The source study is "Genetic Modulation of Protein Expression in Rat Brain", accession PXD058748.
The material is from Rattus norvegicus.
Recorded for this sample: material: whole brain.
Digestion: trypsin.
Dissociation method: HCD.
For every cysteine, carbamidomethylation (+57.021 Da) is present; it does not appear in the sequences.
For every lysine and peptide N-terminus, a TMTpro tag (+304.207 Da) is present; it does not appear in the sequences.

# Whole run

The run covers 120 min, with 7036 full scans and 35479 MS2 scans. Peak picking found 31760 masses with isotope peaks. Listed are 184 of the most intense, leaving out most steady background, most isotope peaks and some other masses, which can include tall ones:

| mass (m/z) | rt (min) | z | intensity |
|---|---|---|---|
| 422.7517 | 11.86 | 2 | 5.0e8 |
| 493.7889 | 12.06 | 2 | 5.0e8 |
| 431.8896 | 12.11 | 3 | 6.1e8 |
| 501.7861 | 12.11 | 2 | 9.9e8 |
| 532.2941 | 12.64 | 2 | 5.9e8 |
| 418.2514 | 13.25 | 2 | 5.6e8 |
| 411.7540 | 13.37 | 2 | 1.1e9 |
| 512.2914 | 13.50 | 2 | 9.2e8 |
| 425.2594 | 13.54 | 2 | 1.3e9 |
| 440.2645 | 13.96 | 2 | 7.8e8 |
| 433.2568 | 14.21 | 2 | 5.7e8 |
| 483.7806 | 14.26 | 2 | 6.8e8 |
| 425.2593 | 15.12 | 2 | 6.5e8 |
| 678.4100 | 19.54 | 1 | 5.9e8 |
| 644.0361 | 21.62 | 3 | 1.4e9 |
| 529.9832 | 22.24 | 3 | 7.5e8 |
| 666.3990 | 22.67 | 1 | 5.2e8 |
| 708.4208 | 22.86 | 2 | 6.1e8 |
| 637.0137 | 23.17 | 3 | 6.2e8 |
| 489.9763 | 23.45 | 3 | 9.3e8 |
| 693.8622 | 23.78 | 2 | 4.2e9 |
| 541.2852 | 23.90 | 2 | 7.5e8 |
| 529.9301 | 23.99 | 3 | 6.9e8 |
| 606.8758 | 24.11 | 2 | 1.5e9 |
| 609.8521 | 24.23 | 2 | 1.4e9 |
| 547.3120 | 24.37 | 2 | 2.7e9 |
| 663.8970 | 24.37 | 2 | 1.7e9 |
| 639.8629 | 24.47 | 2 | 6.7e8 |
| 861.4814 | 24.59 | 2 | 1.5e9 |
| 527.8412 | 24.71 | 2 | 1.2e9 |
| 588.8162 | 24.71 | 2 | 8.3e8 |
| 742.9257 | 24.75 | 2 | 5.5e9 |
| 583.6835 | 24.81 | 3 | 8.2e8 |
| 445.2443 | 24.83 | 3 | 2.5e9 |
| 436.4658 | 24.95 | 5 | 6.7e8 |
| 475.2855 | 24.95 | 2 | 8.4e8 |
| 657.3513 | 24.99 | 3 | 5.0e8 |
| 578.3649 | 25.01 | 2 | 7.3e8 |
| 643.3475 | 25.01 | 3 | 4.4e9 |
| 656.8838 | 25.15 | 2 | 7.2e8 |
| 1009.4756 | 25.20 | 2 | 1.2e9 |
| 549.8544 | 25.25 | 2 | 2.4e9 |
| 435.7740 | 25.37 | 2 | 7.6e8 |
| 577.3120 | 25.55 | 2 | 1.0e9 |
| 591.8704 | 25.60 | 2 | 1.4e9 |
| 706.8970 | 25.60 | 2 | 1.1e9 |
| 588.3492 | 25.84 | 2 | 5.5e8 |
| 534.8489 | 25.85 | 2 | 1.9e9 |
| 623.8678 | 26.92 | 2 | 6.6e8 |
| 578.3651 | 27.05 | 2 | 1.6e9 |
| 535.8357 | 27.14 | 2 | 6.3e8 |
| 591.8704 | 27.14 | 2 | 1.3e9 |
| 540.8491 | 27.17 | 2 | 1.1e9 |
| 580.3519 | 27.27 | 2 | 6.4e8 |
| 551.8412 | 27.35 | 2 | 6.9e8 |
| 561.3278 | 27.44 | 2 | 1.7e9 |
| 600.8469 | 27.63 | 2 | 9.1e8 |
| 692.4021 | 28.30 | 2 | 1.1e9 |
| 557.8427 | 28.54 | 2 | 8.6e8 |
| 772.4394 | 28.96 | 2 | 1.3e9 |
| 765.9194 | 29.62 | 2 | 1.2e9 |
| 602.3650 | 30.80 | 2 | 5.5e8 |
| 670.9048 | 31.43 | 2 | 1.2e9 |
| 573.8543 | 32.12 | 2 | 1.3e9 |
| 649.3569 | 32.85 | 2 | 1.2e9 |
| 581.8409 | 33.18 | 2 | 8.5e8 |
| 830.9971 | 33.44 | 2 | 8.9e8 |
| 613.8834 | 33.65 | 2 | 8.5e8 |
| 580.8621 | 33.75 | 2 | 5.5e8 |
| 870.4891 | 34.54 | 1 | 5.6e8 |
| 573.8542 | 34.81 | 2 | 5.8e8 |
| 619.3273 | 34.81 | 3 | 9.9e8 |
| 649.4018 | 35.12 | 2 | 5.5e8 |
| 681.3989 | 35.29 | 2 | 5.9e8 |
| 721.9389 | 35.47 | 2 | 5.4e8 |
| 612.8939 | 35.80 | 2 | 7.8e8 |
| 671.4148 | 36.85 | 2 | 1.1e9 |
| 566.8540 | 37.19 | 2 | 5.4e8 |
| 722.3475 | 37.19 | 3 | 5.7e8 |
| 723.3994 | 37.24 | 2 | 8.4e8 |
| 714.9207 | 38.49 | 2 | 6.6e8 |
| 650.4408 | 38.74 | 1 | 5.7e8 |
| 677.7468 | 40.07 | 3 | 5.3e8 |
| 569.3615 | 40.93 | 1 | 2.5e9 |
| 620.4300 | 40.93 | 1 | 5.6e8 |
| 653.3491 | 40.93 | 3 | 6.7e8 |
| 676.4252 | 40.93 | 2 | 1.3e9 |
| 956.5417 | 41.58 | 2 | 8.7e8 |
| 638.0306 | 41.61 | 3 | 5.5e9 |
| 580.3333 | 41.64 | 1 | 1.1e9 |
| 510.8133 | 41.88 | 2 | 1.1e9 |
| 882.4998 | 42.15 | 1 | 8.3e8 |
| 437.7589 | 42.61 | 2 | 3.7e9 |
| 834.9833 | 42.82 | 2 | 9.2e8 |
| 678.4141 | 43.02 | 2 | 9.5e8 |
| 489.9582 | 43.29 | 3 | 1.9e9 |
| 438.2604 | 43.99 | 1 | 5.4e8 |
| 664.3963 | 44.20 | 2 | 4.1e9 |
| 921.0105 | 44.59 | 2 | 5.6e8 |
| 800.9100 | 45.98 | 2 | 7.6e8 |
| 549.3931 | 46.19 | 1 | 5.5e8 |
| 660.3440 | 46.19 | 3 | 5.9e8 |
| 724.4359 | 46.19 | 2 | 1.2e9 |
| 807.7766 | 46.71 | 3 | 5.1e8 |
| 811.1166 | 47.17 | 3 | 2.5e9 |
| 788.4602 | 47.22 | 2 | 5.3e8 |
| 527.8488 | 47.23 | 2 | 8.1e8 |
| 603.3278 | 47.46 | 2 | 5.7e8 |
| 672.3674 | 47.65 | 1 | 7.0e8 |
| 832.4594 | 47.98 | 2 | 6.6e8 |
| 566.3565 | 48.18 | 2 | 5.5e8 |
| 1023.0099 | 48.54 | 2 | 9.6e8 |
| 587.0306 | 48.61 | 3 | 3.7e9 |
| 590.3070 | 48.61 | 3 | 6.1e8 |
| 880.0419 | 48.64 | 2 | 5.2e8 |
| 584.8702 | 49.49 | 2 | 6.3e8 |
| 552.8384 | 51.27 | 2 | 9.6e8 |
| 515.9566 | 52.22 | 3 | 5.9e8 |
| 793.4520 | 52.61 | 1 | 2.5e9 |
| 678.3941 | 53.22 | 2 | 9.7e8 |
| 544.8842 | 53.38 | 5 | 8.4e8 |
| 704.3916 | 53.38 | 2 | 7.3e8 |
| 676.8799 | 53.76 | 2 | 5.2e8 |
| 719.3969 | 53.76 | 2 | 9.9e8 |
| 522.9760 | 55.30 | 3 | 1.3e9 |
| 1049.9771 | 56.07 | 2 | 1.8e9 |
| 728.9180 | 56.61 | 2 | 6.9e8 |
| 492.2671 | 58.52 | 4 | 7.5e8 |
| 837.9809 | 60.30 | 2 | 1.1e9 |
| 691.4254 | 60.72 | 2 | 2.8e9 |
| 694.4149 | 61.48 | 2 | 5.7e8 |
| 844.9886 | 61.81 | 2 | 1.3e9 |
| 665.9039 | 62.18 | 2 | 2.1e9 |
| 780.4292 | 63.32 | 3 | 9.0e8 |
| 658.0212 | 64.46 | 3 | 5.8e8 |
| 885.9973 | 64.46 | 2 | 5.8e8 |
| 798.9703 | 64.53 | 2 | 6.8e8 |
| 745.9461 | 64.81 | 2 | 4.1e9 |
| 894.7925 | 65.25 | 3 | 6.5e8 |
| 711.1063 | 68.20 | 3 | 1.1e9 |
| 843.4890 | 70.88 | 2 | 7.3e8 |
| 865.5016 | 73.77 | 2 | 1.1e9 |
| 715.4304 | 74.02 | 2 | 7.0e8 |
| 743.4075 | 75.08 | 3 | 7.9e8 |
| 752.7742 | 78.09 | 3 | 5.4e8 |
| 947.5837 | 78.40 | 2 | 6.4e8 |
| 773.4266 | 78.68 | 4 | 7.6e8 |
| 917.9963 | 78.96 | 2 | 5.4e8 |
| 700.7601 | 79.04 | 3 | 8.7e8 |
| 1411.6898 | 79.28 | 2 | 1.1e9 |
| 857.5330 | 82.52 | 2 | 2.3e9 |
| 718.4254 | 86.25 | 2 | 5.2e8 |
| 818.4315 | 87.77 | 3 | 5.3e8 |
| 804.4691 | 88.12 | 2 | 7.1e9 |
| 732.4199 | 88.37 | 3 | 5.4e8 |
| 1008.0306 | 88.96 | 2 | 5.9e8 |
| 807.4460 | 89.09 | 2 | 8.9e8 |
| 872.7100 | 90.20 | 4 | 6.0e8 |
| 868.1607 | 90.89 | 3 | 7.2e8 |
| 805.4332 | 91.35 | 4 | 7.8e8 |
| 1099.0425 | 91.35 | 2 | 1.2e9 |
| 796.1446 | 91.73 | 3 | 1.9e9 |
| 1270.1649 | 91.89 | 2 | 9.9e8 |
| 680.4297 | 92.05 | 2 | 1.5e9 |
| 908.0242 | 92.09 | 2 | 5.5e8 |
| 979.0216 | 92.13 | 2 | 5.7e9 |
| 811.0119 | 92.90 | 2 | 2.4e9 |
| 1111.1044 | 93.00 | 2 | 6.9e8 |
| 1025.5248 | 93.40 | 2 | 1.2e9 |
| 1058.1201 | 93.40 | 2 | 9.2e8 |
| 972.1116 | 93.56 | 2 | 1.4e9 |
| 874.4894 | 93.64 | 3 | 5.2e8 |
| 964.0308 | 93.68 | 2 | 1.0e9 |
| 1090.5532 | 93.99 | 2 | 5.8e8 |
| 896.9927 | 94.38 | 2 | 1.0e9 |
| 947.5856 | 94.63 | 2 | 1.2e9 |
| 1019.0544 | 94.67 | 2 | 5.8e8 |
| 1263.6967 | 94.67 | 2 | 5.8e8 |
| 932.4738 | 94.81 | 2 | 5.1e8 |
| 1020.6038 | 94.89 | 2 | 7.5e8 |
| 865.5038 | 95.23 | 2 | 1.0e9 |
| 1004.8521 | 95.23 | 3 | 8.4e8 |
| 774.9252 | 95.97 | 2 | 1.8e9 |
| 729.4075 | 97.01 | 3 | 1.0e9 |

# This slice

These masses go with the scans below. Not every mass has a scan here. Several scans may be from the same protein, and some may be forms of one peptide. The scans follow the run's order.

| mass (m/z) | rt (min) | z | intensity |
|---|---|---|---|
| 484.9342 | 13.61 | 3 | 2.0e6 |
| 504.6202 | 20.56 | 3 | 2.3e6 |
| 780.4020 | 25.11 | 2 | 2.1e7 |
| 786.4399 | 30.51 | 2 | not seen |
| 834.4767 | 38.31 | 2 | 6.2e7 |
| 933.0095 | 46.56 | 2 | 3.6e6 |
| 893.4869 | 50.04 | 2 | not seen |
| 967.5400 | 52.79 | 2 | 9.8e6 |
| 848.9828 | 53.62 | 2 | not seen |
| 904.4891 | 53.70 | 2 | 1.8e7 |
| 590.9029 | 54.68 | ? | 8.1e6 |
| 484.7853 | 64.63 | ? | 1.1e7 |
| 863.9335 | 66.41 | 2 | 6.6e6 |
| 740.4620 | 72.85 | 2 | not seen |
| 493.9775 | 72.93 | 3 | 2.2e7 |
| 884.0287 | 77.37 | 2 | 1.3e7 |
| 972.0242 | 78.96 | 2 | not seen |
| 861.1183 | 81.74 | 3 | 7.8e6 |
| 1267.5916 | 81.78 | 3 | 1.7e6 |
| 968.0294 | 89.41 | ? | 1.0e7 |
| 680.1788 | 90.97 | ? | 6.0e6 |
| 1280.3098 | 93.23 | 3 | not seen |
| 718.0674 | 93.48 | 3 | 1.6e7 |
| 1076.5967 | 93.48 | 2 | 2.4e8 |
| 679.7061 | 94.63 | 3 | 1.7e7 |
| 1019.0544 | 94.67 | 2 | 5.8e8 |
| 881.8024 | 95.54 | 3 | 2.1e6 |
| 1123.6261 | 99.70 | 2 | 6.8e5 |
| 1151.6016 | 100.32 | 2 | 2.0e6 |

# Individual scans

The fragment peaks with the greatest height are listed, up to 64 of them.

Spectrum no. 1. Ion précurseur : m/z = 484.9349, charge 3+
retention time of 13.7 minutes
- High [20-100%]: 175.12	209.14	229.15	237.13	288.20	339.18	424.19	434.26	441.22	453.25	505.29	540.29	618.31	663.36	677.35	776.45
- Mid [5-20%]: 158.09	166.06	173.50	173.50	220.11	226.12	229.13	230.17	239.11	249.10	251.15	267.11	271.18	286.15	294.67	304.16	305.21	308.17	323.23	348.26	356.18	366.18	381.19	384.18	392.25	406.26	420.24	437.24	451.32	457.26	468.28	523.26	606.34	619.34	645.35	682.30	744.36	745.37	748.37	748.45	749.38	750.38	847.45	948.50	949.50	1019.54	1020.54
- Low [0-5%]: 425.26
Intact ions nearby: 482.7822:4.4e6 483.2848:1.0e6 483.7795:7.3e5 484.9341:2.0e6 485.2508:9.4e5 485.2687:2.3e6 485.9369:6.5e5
Peptide candidates:
#1 EATGLHVHER | 99%
Interpreted peaks: 175.12 -> y1, 663.36 -> b4, 540.29 -> y4, 441.22 -> y3, 434.26 -> b1, 776.45 -> b5, 237.13 -> int HV, 677.35 -> y5, 209.14 -> int HV-CO, 505.29 -> b2, 339.18 -> y5^2, 424.19 -> y3-NH3, 304.16 -> y2, 748.45 -> a5, 267.11 -> int HE, 606.34 -> b3, 305.21 -> intact tag, 158.09 -> y1-NH3, 1020.54 -> y9 13C, 406.26 -> a1, 847.45 -> y7, 1019.54 -> y9, 308.17 -> int GLH, 948.50 -> y8, 523.26 -> y4-NH3, 366.18 -> int VHE, 645.35 -> b4-H2O, 239.11 -> int HE-CO, 457.26 -> b6^2, 249.10 -> int HE-H2O, 251.15 -> int LH, 286.15 -> y2-H2O

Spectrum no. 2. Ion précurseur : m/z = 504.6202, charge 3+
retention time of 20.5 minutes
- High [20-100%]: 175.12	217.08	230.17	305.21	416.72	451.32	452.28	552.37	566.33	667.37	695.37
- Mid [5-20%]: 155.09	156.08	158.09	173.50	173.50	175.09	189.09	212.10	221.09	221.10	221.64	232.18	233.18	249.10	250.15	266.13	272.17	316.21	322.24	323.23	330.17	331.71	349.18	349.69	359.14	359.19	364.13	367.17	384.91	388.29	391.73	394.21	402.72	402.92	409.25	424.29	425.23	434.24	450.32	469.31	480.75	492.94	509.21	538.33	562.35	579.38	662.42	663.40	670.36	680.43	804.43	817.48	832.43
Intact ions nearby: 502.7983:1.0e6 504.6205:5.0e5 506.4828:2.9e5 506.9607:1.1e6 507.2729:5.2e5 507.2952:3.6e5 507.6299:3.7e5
Peptide candidates:
#1 FNEHQTK | 99%
Interpreted peaks: 695.37 -> b3, 451.32 -> y1, 552.37 -> y2, 566.33 -> b2, 667.37 -> a3, 305.21 -> intact tag, 416.72 -> b4^2, 452.28 -> b1, 663.40 -> y3-NH3, 680.43 -> y3, 331.71 -> y3-H2O^2, 832.43 -> b4, 266.13 -> int HQ, 804.43 -> a4, 480.75 -> b5^2, 424.29 -> a1, 662.42 -> y3-H2O, 538.33 -> a2, 509.21 -> int NEHQ, 409.25 -> y4^2, 367.17 -> int HQT, 817.48 -> y4

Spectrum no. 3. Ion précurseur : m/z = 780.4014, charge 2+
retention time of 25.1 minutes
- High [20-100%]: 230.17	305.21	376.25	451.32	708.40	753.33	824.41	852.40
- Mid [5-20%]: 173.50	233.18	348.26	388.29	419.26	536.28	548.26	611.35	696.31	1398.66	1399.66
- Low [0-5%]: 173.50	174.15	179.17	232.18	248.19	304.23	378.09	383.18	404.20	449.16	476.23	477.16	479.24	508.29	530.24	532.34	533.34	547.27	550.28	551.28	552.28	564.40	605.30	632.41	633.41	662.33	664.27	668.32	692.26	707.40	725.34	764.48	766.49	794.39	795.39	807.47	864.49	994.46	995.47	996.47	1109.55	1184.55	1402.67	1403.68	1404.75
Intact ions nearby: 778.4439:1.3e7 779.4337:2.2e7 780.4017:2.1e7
Peptide candidates:
#1 ACCGVPCK | 99%
Interpreted peaks: 708.40 -> y3, 852.40 -> b5, 753.33 -> b4, 824.41 -> a5, 376.25 -> b1, 451.32 -> y1, 305.21 -> intact tag, 348.26 -> a1, 696.31 -> b3, 536.28 -> b2, 611.35 -> y2, 668.32 -> a3, 807.47 -> y4, 378.09 -> int CCG, 508.29 -> a2, 1184.55 -> y7, 864.49 -> y5, 477.16 -> int CCGV, 725.34 -> a4

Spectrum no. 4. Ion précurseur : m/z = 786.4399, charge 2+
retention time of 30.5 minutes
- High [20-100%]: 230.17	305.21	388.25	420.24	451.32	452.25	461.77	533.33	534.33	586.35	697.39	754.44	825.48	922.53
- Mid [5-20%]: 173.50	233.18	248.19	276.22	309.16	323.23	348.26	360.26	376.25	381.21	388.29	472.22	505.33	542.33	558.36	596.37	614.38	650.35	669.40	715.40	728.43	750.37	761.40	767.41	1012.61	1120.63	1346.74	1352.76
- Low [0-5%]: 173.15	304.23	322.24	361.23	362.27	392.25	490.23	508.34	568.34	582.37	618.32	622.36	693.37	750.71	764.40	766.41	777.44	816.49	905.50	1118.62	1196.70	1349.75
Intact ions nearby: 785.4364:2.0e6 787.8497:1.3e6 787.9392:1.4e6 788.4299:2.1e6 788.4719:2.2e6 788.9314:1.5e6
Peptide candidates:
#1 M(ox)PTPPNYK | 99%
Interpreted peaks: 922.53 -> y5, 305.21 -> intact tag, 452.25 -> b1, 754.44 -> precursor-CH4SO^2, 451.32 -> y1, 586.35 -> b3-CH4SO, 461.77 -> y5^2, 825.48 -> y4, 1120.63 -> y7, 650.35 -> b3, 614.38 -> y2, 728.43 -> y3, 472.22 -> int PPNY, 596.37 -> y2-H2O, 309.16 -> int PPN, 622.36 -> a3, 905.50 -> y5-NH3, 777.44 -> precursor-H2O^2

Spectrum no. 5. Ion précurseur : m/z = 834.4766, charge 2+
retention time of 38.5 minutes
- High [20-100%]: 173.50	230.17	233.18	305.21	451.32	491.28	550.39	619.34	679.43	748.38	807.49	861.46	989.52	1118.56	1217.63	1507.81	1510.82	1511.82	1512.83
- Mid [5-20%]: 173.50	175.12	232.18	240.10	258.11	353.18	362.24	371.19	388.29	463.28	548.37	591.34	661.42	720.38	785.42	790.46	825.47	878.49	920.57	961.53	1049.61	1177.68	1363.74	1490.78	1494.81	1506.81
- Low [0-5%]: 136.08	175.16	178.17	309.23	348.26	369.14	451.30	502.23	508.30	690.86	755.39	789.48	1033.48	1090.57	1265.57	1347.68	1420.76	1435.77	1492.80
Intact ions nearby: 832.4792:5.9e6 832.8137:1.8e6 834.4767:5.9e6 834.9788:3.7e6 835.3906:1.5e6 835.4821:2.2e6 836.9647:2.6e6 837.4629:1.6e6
Peptide candidates:
#1 GEQELQEVK | 99%
Interpreted peaks: 451.32 -> y1, 748.38 -> b4, 1118.56 -> b7, 550.39 -> y2, 989.52 -> b6, 861.46 -> b5, 491.28 -> b2, 305.21 -> intact tag, 1217.63 -> b8, 619.34 -> b3, 807.49 -> y4, 679.43 -> y3, 362.24 -> b1, 920.57 -> y5, 720.38 -> a4, 463.28 -> a2, 961.53 -> a6, 591.34 -> a3, 1049.61 -> y6, 258.11 -> int EQ, 825.47 -> precursor-H2O^2, 790.46 -> y4-NH3, 1177.68 -> y7, 661.42 -> y3-H2O, 353.18 -> int QEL-H2O, 371.19 -> int QEL, 240.10 -> int EQ-H2O, 789.48 -> y4-H2O, 1090.57 -> a7

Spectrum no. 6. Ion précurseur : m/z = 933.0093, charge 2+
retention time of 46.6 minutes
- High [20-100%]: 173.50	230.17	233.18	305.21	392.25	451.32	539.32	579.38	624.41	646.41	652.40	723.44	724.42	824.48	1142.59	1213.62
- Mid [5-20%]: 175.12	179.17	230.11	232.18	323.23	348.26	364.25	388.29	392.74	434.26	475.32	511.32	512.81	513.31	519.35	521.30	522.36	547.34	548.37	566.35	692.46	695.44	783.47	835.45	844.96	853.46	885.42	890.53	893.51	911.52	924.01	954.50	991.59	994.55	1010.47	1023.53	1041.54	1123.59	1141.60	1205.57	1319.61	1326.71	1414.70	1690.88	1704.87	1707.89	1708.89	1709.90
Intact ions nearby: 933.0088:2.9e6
Peptide candidates:
#1 SFIATSTEGTDK | 99%
Interpreted peaks: 451.32 -> y1, 539.32 -> b2, 652.40 -> b3, 305.21 -> intact tag, 392.25 -> b1, 723.44 -> b4, 724.42 -> y4, 824.48 -> b5, 1213.62 -> y9, 1142.59 -> y8, 624.41 -> a3, 566.35 -> y2, 1041.54 -> y7, 511.32 -> a2, 911.52 -> b6, 1414.70 -> b11, 1141.60 -> b8, 893.51 -> b6-H2O, 364.25 -> a1, 1326.71 -> y10, 954.50 -> y6, 521.30 -> b2-H2O, 853.46 -> y5, 924.01 -> precursor-H2O^2, 994.55 -> b7-H2O, 835.45 -> y5-H2O, 1123.59 -> b8-H2O, 695.44 -> a4, 1023.53 -> y7-H2O

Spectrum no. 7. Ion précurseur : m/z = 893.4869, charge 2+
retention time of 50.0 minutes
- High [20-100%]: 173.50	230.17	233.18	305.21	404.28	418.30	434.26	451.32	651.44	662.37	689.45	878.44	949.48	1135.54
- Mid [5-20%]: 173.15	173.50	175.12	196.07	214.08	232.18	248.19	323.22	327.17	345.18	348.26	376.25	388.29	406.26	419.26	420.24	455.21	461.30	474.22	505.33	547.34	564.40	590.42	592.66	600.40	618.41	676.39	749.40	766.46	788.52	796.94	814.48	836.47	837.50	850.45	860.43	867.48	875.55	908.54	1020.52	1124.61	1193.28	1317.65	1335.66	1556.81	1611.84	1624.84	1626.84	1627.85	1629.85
Peptide candidates:
#1 ELDSEAADSLK | 99%
Interpreted peaks: 451.32 -> y1, 434.26 -> b1, 305.21 -> intact tag, 662.37 -> b3, 651.44 -> y3, 1135.54 -> b8, 878.44 -> b5, 949.48 -> b6, 1124.61 -> y8, 749.40 -> b4, 908.54 -> y6, 1020.52 -> b7, 547.34 -> b2, 837.50 -> y5, 564.40 -> y2, 406.26 -> a1, 1317.65 -> b10-H2O, 850.45 -> a5, 1335.66 -> b10, 766.46 -> y4, 860.43 -> b5-H2O, 419.26 -> y5^2

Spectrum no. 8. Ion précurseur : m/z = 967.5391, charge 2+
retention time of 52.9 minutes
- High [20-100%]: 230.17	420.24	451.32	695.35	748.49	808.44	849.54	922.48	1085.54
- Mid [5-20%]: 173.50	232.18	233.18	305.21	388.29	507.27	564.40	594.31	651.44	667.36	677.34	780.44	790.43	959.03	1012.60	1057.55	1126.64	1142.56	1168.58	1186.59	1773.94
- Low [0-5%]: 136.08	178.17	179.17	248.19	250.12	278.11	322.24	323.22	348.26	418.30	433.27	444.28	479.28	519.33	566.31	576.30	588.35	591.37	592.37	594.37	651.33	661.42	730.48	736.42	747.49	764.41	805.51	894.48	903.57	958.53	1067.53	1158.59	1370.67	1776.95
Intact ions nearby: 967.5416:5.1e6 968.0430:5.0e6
Peptide candidates:
#1 DSSTINYTPSLK | 99%
Interpreted peaks: 748.49 -> y4, 451.32 -> y1, 922.48 -> b6, 420.24 -> b1, 695.35 -> b4, 849.54 -> y5, 808.44 -> b5, 1085.54 -> b7, 1186.59 -> b8, 305.21 -> intact tag, 564.40 -> y2, 594.31 -> b3, 677.34 -> b4-H2O, 507.27 -> b2, 1126.64 -> y7, 790.43 -> b5-H2O, 1057.55 -> a7, 1168.58 -> b8-H2O, 667.36 -> a4, 651.44 -> y3, 780.44 -> a5, 1012.60 -> y6, 959.03 -> precursor-NH3^2, 566.31 -> a3, 894.48 -> a6, 730.48 -> y4-H2O, 576.30 -> b3-H2O, 958.53 -> precursor-H2O^2, 278.11 -> int NY, 1158.59 -> a8, 479.28 -> a2, 136.08 -> immonium Y, 1067.53 -> b7-H2O, 1370.67 -> b10, 250.12 -> int NY-CO

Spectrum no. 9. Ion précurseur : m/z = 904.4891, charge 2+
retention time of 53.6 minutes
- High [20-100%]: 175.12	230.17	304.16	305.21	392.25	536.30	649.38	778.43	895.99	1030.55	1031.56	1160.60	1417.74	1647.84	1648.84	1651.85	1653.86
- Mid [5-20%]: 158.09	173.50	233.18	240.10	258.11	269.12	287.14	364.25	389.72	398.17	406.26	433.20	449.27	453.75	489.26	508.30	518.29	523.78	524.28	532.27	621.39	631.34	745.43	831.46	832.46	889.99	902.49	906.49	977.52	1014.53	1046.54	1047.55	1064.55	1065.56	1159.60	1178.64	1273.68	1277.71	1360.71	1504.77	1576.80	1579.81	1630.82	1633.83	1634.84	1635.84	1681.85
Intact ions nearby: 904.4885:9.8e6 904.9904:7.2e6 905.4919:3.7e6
Peptide candidates:
#1 SGSIEQASLVVEER | 99%
Interpreted peaks: 304.16 -> y2, 175.12 -> y1, 392.25 -> b1, 778.43 -> b5, 536.30 -> b3, 649.38 -> b4, 305.21 -> intact tag, 1030.55 -> y9, 906.49 -> b6, 158.09 -> y1-NH3, 532.27 -> y4, 631.34 -> y5, 902.49 -> y8, 364.25 -> a1, 832.46 -> y7 13C, 1065.56 -> b8 13C, 287.14 -> y2-NH3, 831.46 -> y7, 449.27 -> b2, 1064.55 -> b8, 433.20 -> y3, 1159.60 -> y10, 1046.54 -> b8-H2O, 977.52 -> b7, 258.11 -> int EQ, 621.39 -> a4, 518.29 -> b3-H2O, 508.30 -> a3, 240.10 -> int EQ-H2O

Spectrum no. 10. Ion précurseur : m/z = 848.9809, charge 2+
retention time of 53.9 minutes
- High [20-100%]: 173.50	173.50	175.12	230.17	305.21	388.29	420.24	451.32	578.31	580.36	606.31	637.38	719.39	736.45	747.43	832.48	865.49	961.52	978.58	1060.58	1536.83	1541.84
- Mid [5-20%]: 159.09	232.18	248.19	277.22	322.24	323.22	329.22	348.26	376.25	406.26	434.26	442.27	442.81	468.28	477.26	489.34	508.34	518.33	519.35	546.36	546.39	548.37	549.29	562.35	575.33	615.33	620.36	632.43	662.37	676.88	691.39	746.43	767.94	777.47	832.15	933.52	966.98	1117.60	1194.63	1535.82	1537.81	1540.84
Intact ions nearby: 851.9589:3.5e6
Peptide candidates:
#1 DGEIIEVGEK | 99%
Interpreted peaks: 606.31 -> b3, 451.32 -> y1, 719.39 -> b4, 961.52 -> b6, 637.38 -> y3, 420.24 -> b1, 832.48 -> b5, 736.45 -> y4, 305.21 -> intact tag, 1060.58 -> b7, 865.49 -> y5, 580.36 -> y2, 578.31 -> a3, 978.58 -> y6, 477.26 -> b2, 562.35 -> y2-H2O, 933.52 -> a6, 1117.60 -> b8, 691.39 -> a4

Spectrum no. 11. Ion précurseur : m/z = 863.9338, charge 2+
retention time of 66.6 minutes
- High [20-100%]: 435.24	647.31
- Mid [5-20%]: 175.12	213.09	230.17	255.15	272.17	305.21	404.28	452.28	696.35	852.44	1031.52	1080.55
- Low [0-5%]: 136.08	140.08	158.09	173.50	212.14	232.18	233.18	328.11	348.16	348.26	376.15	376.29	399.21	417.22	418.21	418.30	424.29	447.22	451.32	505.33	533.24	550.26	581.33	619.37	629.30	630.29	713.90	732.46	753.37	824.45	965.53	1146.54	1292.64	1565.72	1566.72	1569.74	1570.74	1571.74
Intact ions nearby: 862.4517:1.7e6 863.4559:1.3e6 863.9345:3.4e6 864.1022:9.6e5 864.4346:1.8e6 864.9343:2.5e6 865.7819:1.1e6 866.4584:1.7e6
Peptide candidates:
#1 FEDGVLDPDYPR | 99%
Interpreted peaks: 647.31 -> y5, 435.24 -> y3, 255.15 -> y2-NH3, 1080.55 -> b7, 175.12 -> y1, 696.35 -> b3, 1031.52 -> y9, 272.17 -> y2, 452.28 -> b1, 852.44 -> b5, 305.21 -> intact tag, 213.09 -> int DP, 753.37 -> b4, 418.21 -> y3-NH3, 824.45 -> a5, 630.29 -> y5-NH3, 424.29 -> a1, 581.33 -> b2, 376.15 -> int PDY, 965.53 -> b6, 136.08 -> immonium Y, 533.24 -> y4-NH3, 158.09 -> y1-NH3, 328.11 -> int DPD, 417.22 -> y3-H2O, 1292.64 -> b9, 1146.54 -> y10, 550.26 -> y4, 629.30 -> y5-H2O

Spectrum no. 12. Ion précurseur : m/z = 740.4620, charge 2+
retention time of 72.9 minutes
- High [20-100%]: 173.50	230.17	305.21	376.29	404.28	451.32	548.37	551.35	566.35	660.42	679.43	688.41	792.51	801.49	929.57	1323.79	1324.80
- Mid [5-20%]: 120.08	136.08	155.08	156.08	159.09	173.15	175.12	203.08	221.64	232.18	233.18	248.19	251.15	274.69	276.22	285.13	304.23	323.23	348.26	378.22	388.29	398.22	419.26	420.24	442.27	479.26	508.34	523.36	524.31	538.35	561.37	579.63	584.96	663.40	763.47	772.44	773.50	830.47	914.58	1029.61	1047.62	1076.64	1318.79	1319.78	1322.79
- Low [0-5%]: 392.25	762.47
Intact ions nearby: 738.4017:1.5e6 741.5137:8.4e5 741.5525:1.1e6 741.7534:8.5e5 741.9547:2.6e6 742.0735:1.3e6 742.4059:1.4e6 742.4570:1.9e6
Peptide candidates:
#1 VFHILDK | 99%
Interpreted peaks: 404.28 -> b1, 451.32 -> y1, 688.41 -> b3, 679.43 -> y3, 305.21 -> intact tag, 551.35 -> b2, 376.29 -> a1, 801.49 -> b4, 660.42 -> a3, 566.35 -> y2, 792.51 -> y4, 929.57 -> y5, 120.08 -> immonium F, 1029.61 -> b6, 398.22 -> int FHI, 285.13 -> int FH, 1076.64 -> y6, 914.58 -> b5, 773.50 -> a4, 523.36 -> a2, 479.26 -> int HILD, 251.15 -> int HI, 392.25 -> b4-H2O^2

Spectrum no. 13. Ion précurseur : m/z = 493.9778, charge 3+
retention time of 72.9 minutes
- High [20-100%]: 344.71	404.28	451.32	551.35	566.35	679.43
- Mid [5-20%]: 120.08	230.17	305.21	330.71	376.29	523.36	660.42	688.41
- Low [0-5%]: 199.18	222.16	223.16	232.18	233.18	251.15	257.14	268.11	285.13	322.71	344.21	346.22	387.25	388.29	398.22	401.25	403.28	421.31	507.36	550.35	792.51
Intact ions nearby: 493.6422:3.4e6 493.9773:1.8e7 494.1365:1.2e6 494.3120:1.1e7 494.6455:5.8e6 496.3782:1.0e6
The same neutral mass as scan 12, in a different charge state and at about the same time. Shared peaks include that scan's b1, b2, b3, y1, y2, y3 and y4.
Peptide candidates:
#1 VFHILDK | 99%
Interpreted peaks: 551.35 -> b2, 404.28 -> b1, 344.71 -> b3^2, 679.43 -> y3, 566.35 -> y2, 451.32 -> y1, 688.41 -> b3, 376.29 -> a1, 523.36 -> a2, 305.21 -> intact tag, 660.42 -> a3, 120.08 -> immonium F, 285.13 -> int FH, 223.16 -> int HI-CO, 792.51 -> y4, 257.14 -> int FH-CO, 251.15 -> int HI, 398.22 -> int FHI, 401.25 -> b4^2

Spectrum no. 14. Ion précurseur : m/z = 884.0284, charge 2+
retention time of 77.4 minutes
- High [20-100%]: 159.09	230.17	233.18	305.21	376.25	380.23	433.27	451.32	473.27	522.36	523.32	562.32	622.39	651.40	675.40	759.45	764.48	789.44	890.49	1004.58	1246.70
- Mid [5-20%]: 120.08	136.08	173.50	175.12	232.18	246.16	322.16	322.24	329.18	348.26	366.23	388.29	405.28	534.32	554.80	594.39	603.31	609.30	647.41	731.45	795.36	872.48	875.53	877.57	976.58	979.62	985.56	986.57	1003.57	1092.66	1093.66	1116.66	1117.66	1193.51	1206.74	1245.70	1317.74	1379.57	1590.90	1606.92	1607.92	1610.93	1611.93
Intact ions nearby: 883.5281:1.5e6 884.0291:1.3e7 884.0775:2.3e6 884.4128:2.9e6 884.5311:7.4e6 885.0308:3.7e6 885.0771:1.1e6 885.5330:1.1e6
Peptide candidates:
#1 QEINTLLEAK | 99%
Interpreted peaks: 562.32 -> b2, 451.32 -> y1, 433.27 -> b1, 522.36 -> y2, 305.21 -> intact tag, 651.40 -> y3, 675.40 -> b3, 890.49 -> b5, 764.48 -> y4, 789.44 -> b4, 1117.66 -> b7 13C, 405.28 -> a1, 1003.57 -> b6, 1116.66 -> b7, 534.32 -> a2, 647.41 -> a3, 877.57 -> y5, 872.48 -> b5-H2O, 329.18 -> int INT, 985.56 -> b6-H2O, 1245.70 -> b8, 1092.66 -> y7
Likely also present: AFVHWYVGEGM(ox)EEGEFSEAR (3+, m/z 884.08): 175.12 -> y1, 246.16 -> y2, 523.32 -> b2, 609.30 -> y5, 622.39 -> b3, 759.45 -> b4, 795.36 -> y7

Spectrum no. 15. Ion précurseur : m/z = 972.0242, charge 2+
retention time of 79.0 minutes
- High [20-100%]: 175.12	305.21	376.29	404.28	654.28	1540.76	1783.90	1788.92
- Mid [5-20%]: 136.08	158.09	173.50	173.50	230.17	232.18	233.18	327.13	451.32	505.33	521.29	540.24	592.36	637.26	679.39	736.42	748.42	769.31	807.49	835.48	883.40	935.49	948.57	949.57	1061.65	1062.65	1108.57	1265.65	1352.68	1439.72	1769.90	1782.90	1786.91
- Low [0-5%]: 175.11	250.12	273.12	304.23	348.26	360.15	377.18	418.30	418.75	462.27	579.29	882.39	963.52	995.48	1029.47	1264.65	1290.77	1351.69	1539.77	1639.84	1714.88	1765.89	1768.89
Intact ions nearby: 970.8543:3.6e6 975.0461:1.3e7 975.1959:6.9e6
Peptide candidates:
#1 VTSSGVLLLDNYSDR | 99%
Interpreted peaks: 654.28 -> y5, 175.12 -> y1, 404.28 -> b1, 376.29 -> a1, 305.21 -> intact tag, 835.48 -> b6, 505.33 -> b2, 949.57 -> b7 13C, 736.42 -> b5, 948.57 -> b7, 637.26 -> y5-NH3, 1062.65 -> b8 13C, 769.31 -> y6, 807.49 -> a6, 540.24 -> y4, 592.36 -> b3, 679.39 -> b4, 1061.65 -> b8, 1352.68 -> y12 13C, 136.08 -> immonium Y, 158.09 -> y1-NH3, 1108.57 -> y9, 273.12 -> y2-NH3, 1351.69 -> y12, 995.48 -> y8, 360.15 -> y3-NH3, 963.52 -> precursor-NH3^2, 882.39 -> y7, 1264.65 -> y11, 377.18 -> y3, 1539.77 -> y14

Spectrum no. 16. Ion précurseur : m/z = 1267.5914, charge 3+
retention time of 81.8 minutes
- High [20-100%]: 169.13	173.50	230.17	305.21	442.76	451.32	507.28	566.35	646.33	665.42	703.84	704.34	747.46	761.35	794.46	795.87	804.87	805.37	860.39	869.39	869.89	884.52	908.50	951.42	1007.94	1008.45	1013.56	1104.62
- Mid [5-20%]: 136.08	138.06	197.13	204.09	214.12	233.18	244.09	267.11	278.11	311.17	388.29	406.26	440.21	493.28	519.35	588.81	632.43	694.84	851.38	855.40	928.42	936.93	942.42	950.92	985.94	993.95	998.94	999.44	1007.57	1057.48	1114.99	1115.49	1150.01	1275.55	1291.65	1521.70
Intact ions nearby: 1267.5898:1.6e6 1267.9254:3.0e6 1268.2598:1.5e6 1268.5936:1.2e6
Peptide candidates:
#1 TLLDHEYDDDSEYNVDSYSMPVNEVDK | 99%
Interpreted peaks: 451.32 -> y1, 1104.62 -> y7, 566.35 -> y2, 747.46 -> b4, 869.89 -> b12^2 13C, 1008.45 -> b14^2 13C, 761.35 -> b10^2, 507.28 -> b6^2, 869.39 -> b12^2, 665.42 -> y3, 908.50 -> y5, 860.39 -> b12-H2O^2, 951.42 -> b13^2 13C, 805.37 -> b11^2 13C, 305.21 -> intact tag, 1007.94 -> b14^2, 704.34 -> b9^2 13C, 646.33 -> b8^2, 804.87 -> b11^2, 794.46 -> y4, 1013.56 -> b6, 795.87 -> b11-H2O^2, 884.52 -> b5, 169.13 -> int PV-CO, 442.76 -> b5^2, 703.84 -> b9^2, 950.92 -> b13^2, 519.35 -> b2, 1057.48 -> b15^2, 406.26 -> b1, 1115.49 -> b16^2 13C, 999.44 -> b14-NH3^2, 632.43 -> b3, 440.21 -> int PVNE, 588.81 -> b7^2, 311.17 -> int PVN, 136.08 -> immonium Y, 244.09 -> int NE, 1114.99 -> b16^2, 1150.01 -> b17-NH3^2, 1007.57 -> y6, 197.13 -> int PV, 694.84 -> b9-H2O^2, 998.94 -> b14-H2O^2, 1291.65 -> b8, 214.12 -> int NV, 267.11 -> int HE, 1521.70 -> b10, 278.11 -> int YN

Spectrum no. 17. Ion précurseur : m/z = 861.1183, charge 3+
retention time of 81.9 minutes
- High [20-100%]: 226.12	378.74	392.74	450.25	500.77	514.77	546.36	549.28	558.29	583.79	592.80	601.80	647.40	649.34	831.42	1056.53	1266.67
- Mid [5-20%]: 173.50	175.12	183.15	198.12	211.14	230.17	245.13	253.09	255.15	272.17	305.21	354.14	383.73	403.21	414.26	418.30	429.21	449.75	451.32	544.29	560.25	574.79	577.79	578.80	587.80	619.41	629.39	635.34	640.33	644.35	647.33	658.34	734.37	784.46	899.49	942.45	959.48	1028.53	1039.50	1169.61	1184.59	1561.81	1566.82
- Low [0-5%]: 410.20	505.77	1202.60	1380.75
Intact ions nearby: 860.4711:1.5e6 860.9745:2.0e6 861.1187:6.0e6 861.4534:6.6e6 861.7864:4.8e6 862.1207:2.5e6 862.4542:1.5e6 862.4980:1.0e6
Peptide candidates:
#1 LQTHDESSLPLPQPSPFMPR | 99%
Interpreted peaks: 450.25 -> b5^2, 514.77 -> b6^2, 592.80 -> b8-H2O^2, 831.42 -> y7, 1056.53 -> y9, 1266.67 -> y11, 558.29 -> b7^2, 226.12 -> int PQ, 549.28 -> b7-H2O^2, 647.40 -> b3, 546.36 -> b2, 601.80 -> b8^2, 649.34 -> b9-H2O^2, 392.74 -> b4^2, 418.30 -> b1, 183.15 -> int LP-CO, 272.17 -> y2, 647.33 -> y5, 255.15 -> y2-NH3, 175.12 -> y1, 198.12 -> int PQ-CO, 784.46 -> b4, 253.09 -> int HD, 211.14 -> int LP, 560.25 -> int PSPFM, 629.39 -> b3-H2O, 305.21 -> intact tag, 899.49 -> b5, 1184.59 -> b8-H2O, 245.13 -> int PF, 1028.53 -> b6, 429.21 -> int PSPF, 1169.61 -> y10, 942.45 -> y8-NH3, 959.48 -> y8, 383.73 -> b4-H2O^2, 658.34 -> b9^2, 1039.50 -> y9-NH3, 403.21 -> y3, 354.14 -> int THD, 734.37 -> y6, 619.41 -> a3, 505.77 -> b6-H2O^2, 1202.60 -> b8, 410.20 -> int PQPS

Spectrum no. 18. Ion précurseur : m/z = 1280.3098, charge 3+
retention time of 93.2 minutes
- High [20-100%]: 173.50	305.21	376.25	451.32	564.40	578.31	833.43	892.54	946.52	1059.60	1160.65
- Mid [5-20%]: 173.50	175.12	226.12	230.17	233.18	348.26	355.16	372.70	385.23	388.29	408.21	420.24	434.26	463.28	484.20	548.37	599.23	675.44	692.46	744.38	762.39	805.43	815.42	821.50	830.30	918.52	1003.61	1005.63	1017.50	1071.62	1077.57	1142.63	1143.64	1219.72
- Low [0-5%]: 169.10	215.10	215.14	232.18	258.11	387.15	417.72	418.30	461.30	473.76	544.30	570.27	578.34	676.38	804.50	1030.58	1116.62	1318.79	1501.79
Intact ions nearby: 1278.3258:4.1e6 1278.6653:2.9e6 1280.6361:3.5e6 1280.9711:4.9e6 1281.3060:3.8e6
Peptide candidates:
#1 ASDPSALLTPQEEDCAEGDTEVDVIAEQLK | 99%
Interpreted peaks: 578.31 -> b3, 451.32 -> y1, 833.43 -> b6, 946.52 -> b7, 564.40 -> y2, 892.54 -> y5, 1059.60 -> b8, 305.21 -> intact tag, 1160.65 -> b9, 376.25 -> b1, 692.46 -> y3, 1005.63 -> y6, 355.16 -> int PQE, 762.39 -> b5, 226.12 -> int PQ, 484.20 -> int PQEE, 821.50 -> y4, 599.23 -> int PQEED, 463.28 -> b2, 744.38 -> b5-H2O, 1142.63 -> b9-H2O, 348.26 -> a1, 805.43 -> a6, 1219.72 -> y8, 918.52 -> a7, 675.44 -> y3-NH3, 815.42 -> b6-H2O, 1318.79 -> y9, 258.11 -> int QE, 215.10 -> int VD, 215.14 -> int LT, 387.15 -> int QEE

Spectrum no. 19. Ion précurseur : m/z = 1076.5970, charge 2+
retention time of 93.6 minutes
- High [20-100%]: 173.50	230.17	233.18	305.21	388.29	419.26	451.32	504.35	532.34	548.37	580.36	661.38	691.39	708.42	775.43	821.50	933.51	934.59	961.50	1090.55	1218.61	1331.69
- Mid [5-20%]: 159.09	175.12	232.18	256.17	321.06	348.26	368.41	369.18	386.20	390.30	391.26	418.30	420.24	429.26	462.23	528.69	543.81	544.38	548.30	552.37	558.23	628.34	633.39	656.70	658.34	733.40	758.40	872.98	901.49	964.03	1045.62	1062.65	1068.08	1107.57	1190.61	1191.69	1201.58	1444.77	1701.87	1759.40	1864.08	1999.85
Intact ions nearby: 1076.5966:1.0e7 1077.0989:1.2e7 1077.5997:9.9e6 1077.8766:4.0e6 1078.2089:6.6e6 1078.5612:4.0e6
Peptide candidates:
#1 NLENWEQILQEK | 99%
Interpreted peaks: 419.26 -> b1, 451.32 -> y1, 821.50 -> y4, 661.38 -> b3, 1218.61 -> b7, 775.43 -> b4, 708.42 -> y3, 305.21 -> intact tag, 580.36 -> y2, 1090.55 -> b6, 1331.69 -> b8, 532.34 -> b2, 961.50 -> b5, 691.39 -> y3-NH3, 934.59 -> y5, 504.35 -> a2, 933.51 -> a5, 1444.77 -> b9, 1062.65 -> y6, 1045.62 -> y6-NH3, 633.39 -> a3, 1068.08 -> precursor-NH3^2, 1191.69 -> y7, 1190.61 -> a7, 391.26 -> a1, 1701.87 -> b11, 1201.58 -> b7-NH3, 758.40 -> b4-NH3, 558.23 -> int NWEQ, 159.09 -> immonium W

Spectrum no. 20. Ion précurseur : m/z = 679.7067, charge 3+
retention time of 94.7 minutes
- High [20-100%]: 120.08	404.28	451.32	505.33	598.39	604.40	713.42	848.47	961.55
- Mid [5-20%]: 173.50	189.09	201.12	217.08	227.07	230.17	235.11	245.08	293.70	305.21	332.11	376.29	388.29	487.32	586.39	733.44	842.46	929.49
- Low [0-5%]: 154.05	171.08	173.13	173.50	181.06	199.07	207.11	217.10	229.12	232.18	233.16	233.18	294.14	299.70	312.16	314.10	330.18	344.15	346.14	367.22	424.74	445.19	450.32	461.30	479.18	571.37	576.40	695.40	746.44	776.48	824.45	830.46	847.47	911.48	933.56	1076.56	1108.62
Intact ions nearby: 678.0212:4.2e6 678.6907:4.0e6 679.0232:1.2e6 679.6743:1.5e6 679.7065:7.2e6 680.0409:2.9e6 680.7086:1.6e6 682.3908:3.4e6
Peptide candidates:
#1 VTVEDLFSEDFK | 99%
Interpreted peaks: 848.47 -> b5, 120.08 -> immonium F, 451.32 -> y1, 598.39 -> y2, 604.40 -> b3, 404.28 -> b1, 505.33 -> b2, 713.42 -> y3, 961.55 -> b6, 245.08 -> int ED, 733.44 -> b4, 305.21 -> intact tag, 929.49 -> y5, 217.08 -> int SE, 227.07 -> int ED-H2O, 235.11 -> int FS, 189.09 -> int SE-CO, 487.32 -> b2-H2O, 332.11 -> int SED, 376.29 -> a1, 201.12 -> int TV, 842.46 -> y4, 586.39 -> b3-H2O, 207.11 -> int FS-CO, 199.07 -> int SE-H2O, 344.15 -> int VED, 217.10 -> int FS-H2O, 933.56 -> a6, 830.46 -> b5-H2O, 576.40 -> a3, 229.12 -> int VE, 824.45 -> y4-H2O, 314.10 -> int SED-H2O, 911.48 -> y5-H2O, 1108.62 -> b7, 445.19 -> int TVED, 479.18 -> int FSED, 299.70 -> y2^2, 695.40 -> y3-H2O, 1076.56 -> y6, 173.13 -> int TV-CO

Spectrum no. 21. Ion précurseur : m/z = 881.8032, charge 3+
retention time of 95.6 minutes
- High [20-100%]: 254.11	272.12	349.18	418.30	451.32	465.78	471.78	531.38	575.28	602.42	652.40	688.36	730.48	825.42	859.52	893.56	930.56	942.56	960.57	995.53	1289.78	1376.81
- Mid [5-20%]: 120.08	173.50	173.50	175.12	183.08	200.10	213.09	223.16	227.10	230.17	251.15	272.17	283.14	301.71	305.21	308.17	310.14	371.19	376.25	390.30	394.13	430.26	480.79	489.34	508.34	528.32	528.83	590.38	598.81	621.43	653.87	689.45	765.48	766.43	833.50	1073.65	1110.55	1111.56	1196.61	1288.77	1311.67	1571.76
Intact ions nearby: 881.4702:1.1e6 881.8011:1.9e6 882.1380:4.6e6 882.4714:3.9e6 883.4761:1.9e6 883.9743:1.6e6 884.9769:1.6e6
Peptide candidates:
#1 LIAQETIMESLDGLHLPESSR | 99%
Interpreted peaks: 575.28 -> y5, 602.42 -> b3, 531.38 -> b2, 418.30 -> b1, 730.48 -> b4, 688.36 -> y6, 995.53 -> y9, 960.57 -> b6, 859.52 -> b5, 942.56 -> b6-H2O, 349.18 -> y3, 825.42 -> y7, 305.21 -> intact tag, 175.12 -> y1, 1111.56 -> y10 13C, 1110.55 -> y10, 308.17 -> int GLH, 390.30 -> a1, 1073.65 -> b7

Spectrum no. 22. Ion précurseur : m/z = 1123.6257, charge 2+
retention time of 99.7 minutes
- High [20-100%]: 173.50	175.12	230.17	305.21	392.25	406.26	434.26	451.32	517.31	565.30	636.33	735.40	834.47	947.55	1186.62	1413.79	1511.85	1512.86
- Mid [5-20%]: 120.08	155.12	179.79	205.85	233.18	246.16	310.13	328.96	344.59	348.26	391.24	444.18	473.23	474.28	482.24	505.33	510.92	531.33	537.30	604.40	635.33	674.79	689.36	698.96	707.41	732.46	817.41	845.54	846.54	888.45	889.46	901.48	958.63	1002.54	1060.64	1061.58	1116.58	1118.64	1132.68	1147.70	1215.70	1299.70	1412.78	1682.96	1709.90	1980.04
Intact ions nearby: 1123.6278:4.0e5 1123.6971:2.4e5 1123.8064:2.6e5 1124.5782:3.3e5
Peptide candidates:
#1 EMAVVLLANLAQGDSLAAR | 99%
Interpreted peaks: 636.33 -> b3, 517.31 -> y5, 735.40 -> b4, 434.26 -> b1, 834.47 -> b5, 565.30 -> b2, 947.55 -> b6, 175.12 -> y1, 1186.62 -> y12, 1512.86 -> y15 13C, 406.26 -> a1, 305.21 -> intact tag, 1511.85 -> y15, 537.30 -> a2, 707.41 -> a4, 1299.70 -> y13, 1060.64 -> b7, 689.36 -> y7, 1412.78 -> y14, 888.45 -> y9, 817.41 -> y8, 246.16 -> y2

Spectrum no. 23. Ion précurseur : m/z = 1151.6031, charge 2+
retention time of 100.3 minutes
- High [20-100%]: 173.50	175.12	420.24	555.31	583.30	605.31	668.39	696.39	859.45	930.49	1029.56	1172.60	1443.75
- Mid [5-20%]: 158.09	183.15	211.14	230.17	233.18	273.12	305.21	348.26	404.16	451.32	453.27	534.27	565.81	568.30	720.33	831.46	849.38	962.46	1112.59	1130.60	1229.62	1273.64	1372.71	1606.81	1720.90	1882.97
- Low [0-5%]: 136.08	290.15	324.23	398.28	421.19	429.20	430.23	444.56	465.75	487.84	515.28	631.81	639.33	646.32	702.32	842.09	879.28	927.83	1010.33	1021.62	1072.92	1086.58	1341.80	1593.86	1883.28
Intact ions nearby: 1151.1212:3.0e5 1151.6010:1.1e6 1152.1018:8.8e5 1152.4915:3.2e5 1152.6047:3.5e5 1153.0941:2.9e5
Peptide candidates:
#1 DYIYAVTPLLEDALMDR | 99%
Interpreted peaks: 605.31 -> y5, 420.24 -> b1, 583.30 -> b2, 696.39 -> b3, 175.12 -> y1, 859.45 -> b4, 1172.60 -> y10, 930.49 -> b5, 1029.56 -> b6, 1443.75 -> y13, 555.31 -> a2, 668.39 -> a3, 1273.64 -> y11, 720.33 -> y6, 1606.81 -> y14, 1372.71 -> y12, 1130.60 -> b7, 305.21 -> intact tag, 568.30 -> int PLLED, 1882.97 -> y16, 404.16 -> y3-NH3, 534.27 -> y4, 211.14 -> int PL, 962.46 -> y8, 1112.59 -> b7-H2O, 273.12 -> y2-NH3, 849.38 -> y7, 158.09 -> y1-NH3, 453.27 -> int PLLE, 831.46 -> a4, 183.15 -> int PL-CO, 421.19 -> y3, 324.23 -> int PLL, 136.08 -> immonium Y, 290.15 -> y2, 639.33 -> int PLLEDA, 429.20 -> int LEDA, 702.32 -> y6-H2O

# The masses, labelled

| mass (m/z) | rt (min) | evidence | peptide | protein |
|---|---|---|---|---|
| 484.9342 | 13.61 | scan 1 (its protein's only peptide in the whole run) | EATGLHVHER | Arid2 (rests on one peptide) |
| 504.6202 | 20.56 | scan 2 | FNEHQTK | Col6a3 |
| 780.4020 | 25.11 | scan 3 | ACCGVPCK | Col6a3 |
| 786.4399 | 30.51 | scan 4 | M(ox)PTPPNYK | Tkt |
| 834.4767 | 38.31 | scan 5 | GEQELQEVK | Slc1a4 |
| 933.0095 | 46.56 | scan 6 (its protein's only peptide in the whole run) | SFIATSTEGTDK | Bod1l1 (rests on one peptide) |
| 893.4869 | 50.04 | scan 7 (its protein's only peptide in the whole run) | ELDSEAADSLK | Unc13b (rests on one peptide) |
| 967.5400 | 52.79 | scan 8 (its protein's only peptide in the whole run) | DSSTINYTPSLK | Ig-like domain-containing protein (A0ABK0M4I6) (rests on one peptide) |
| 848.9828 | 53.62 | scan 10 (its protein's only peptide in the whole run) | DGEIIEVGEK | Eml6 (rests on one peptide) |
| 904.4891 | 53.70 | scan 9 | SGSIEQASLVVEER | Rims1 |
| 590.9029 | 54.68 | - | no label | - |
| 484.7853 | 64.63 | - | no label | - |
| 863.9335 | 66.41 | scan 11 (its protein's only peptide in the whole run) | FEDGVLDPDYPR | Vtn (rests on one peptide) |
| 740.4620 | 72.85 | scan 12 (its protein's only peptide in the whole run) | VFHILDK | Pvalb (rests on one peptide) |
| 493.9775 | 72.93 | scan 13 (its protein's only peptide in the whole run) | VFHILDK | Pvalb (rests on one peptide) |
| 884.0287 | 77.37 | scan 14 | QEINTLLEAK | Rock1 |
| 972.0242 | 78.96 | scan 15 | VTSSGVLLLDNYSDR | Pde4a (or a close relative) |
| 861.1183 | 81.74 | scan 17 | LQTHDESSLPLPQPSPFMPR | Rims1 |
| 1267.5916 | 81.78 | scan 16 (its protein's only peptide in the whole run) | TLLDHEYDDDSEYNVDSYSMPVNEVDK | Clvs2 (rests on one peptide) |
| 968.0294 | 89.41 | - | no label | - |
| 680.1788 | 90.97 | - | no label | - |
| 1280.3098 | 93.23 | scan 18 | ASDPSALLTPQEEDCAEGDTEVDVIAEQLK | Dmxl2 |
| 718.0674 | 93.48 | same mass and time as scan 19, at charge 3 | NLENWEQILQEK | Dmxl2 |
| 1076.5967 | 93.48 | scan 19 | NLENWEQILQEK | Dmxl2 |
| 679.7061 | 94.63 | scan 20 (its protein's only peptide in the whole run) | VTVEDLFSEDFK | Dpp6 (rests on one peptide) |
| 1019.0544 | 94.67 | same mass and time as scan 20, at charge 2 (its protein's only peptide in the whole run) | VTVEDLFSEDFK | Dpp6 (rests on one peptide) |
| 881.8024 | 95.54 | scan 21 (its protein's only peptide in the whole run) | LIAQETIMESLDGLHLPESSR | Casd1 (rests on one peptide) |
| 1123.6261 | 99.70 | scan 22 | EMAVVLLANLAQGDSLAAR | Arid1a |
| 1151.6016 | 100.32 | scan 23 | DYIYAVTPLLEDALMDR | Sf3b1 |

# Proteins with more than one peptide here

- Scans 2 and 3: 2 peptides of Collagen alpha-3(VI) chain (Col6a3, A0A8I6AHL9). These scans cover residues 890-896 and 2025-2032 of its 3316 residues.
- Scans 9 and 17: 2 peptides of Regulating synaptic membrane exocytosis protein 1 (Rims1, Q9JIR4). These scans cover residues 881-900 and 1201-1214 of its 1615 residues.
- Scans 18 and 19: 2 peptides of Dmx-like 2 (Dmxl2, F1M3W5). These scans cover residues 2011-2040 and 2548-2559 of its 3056 residues.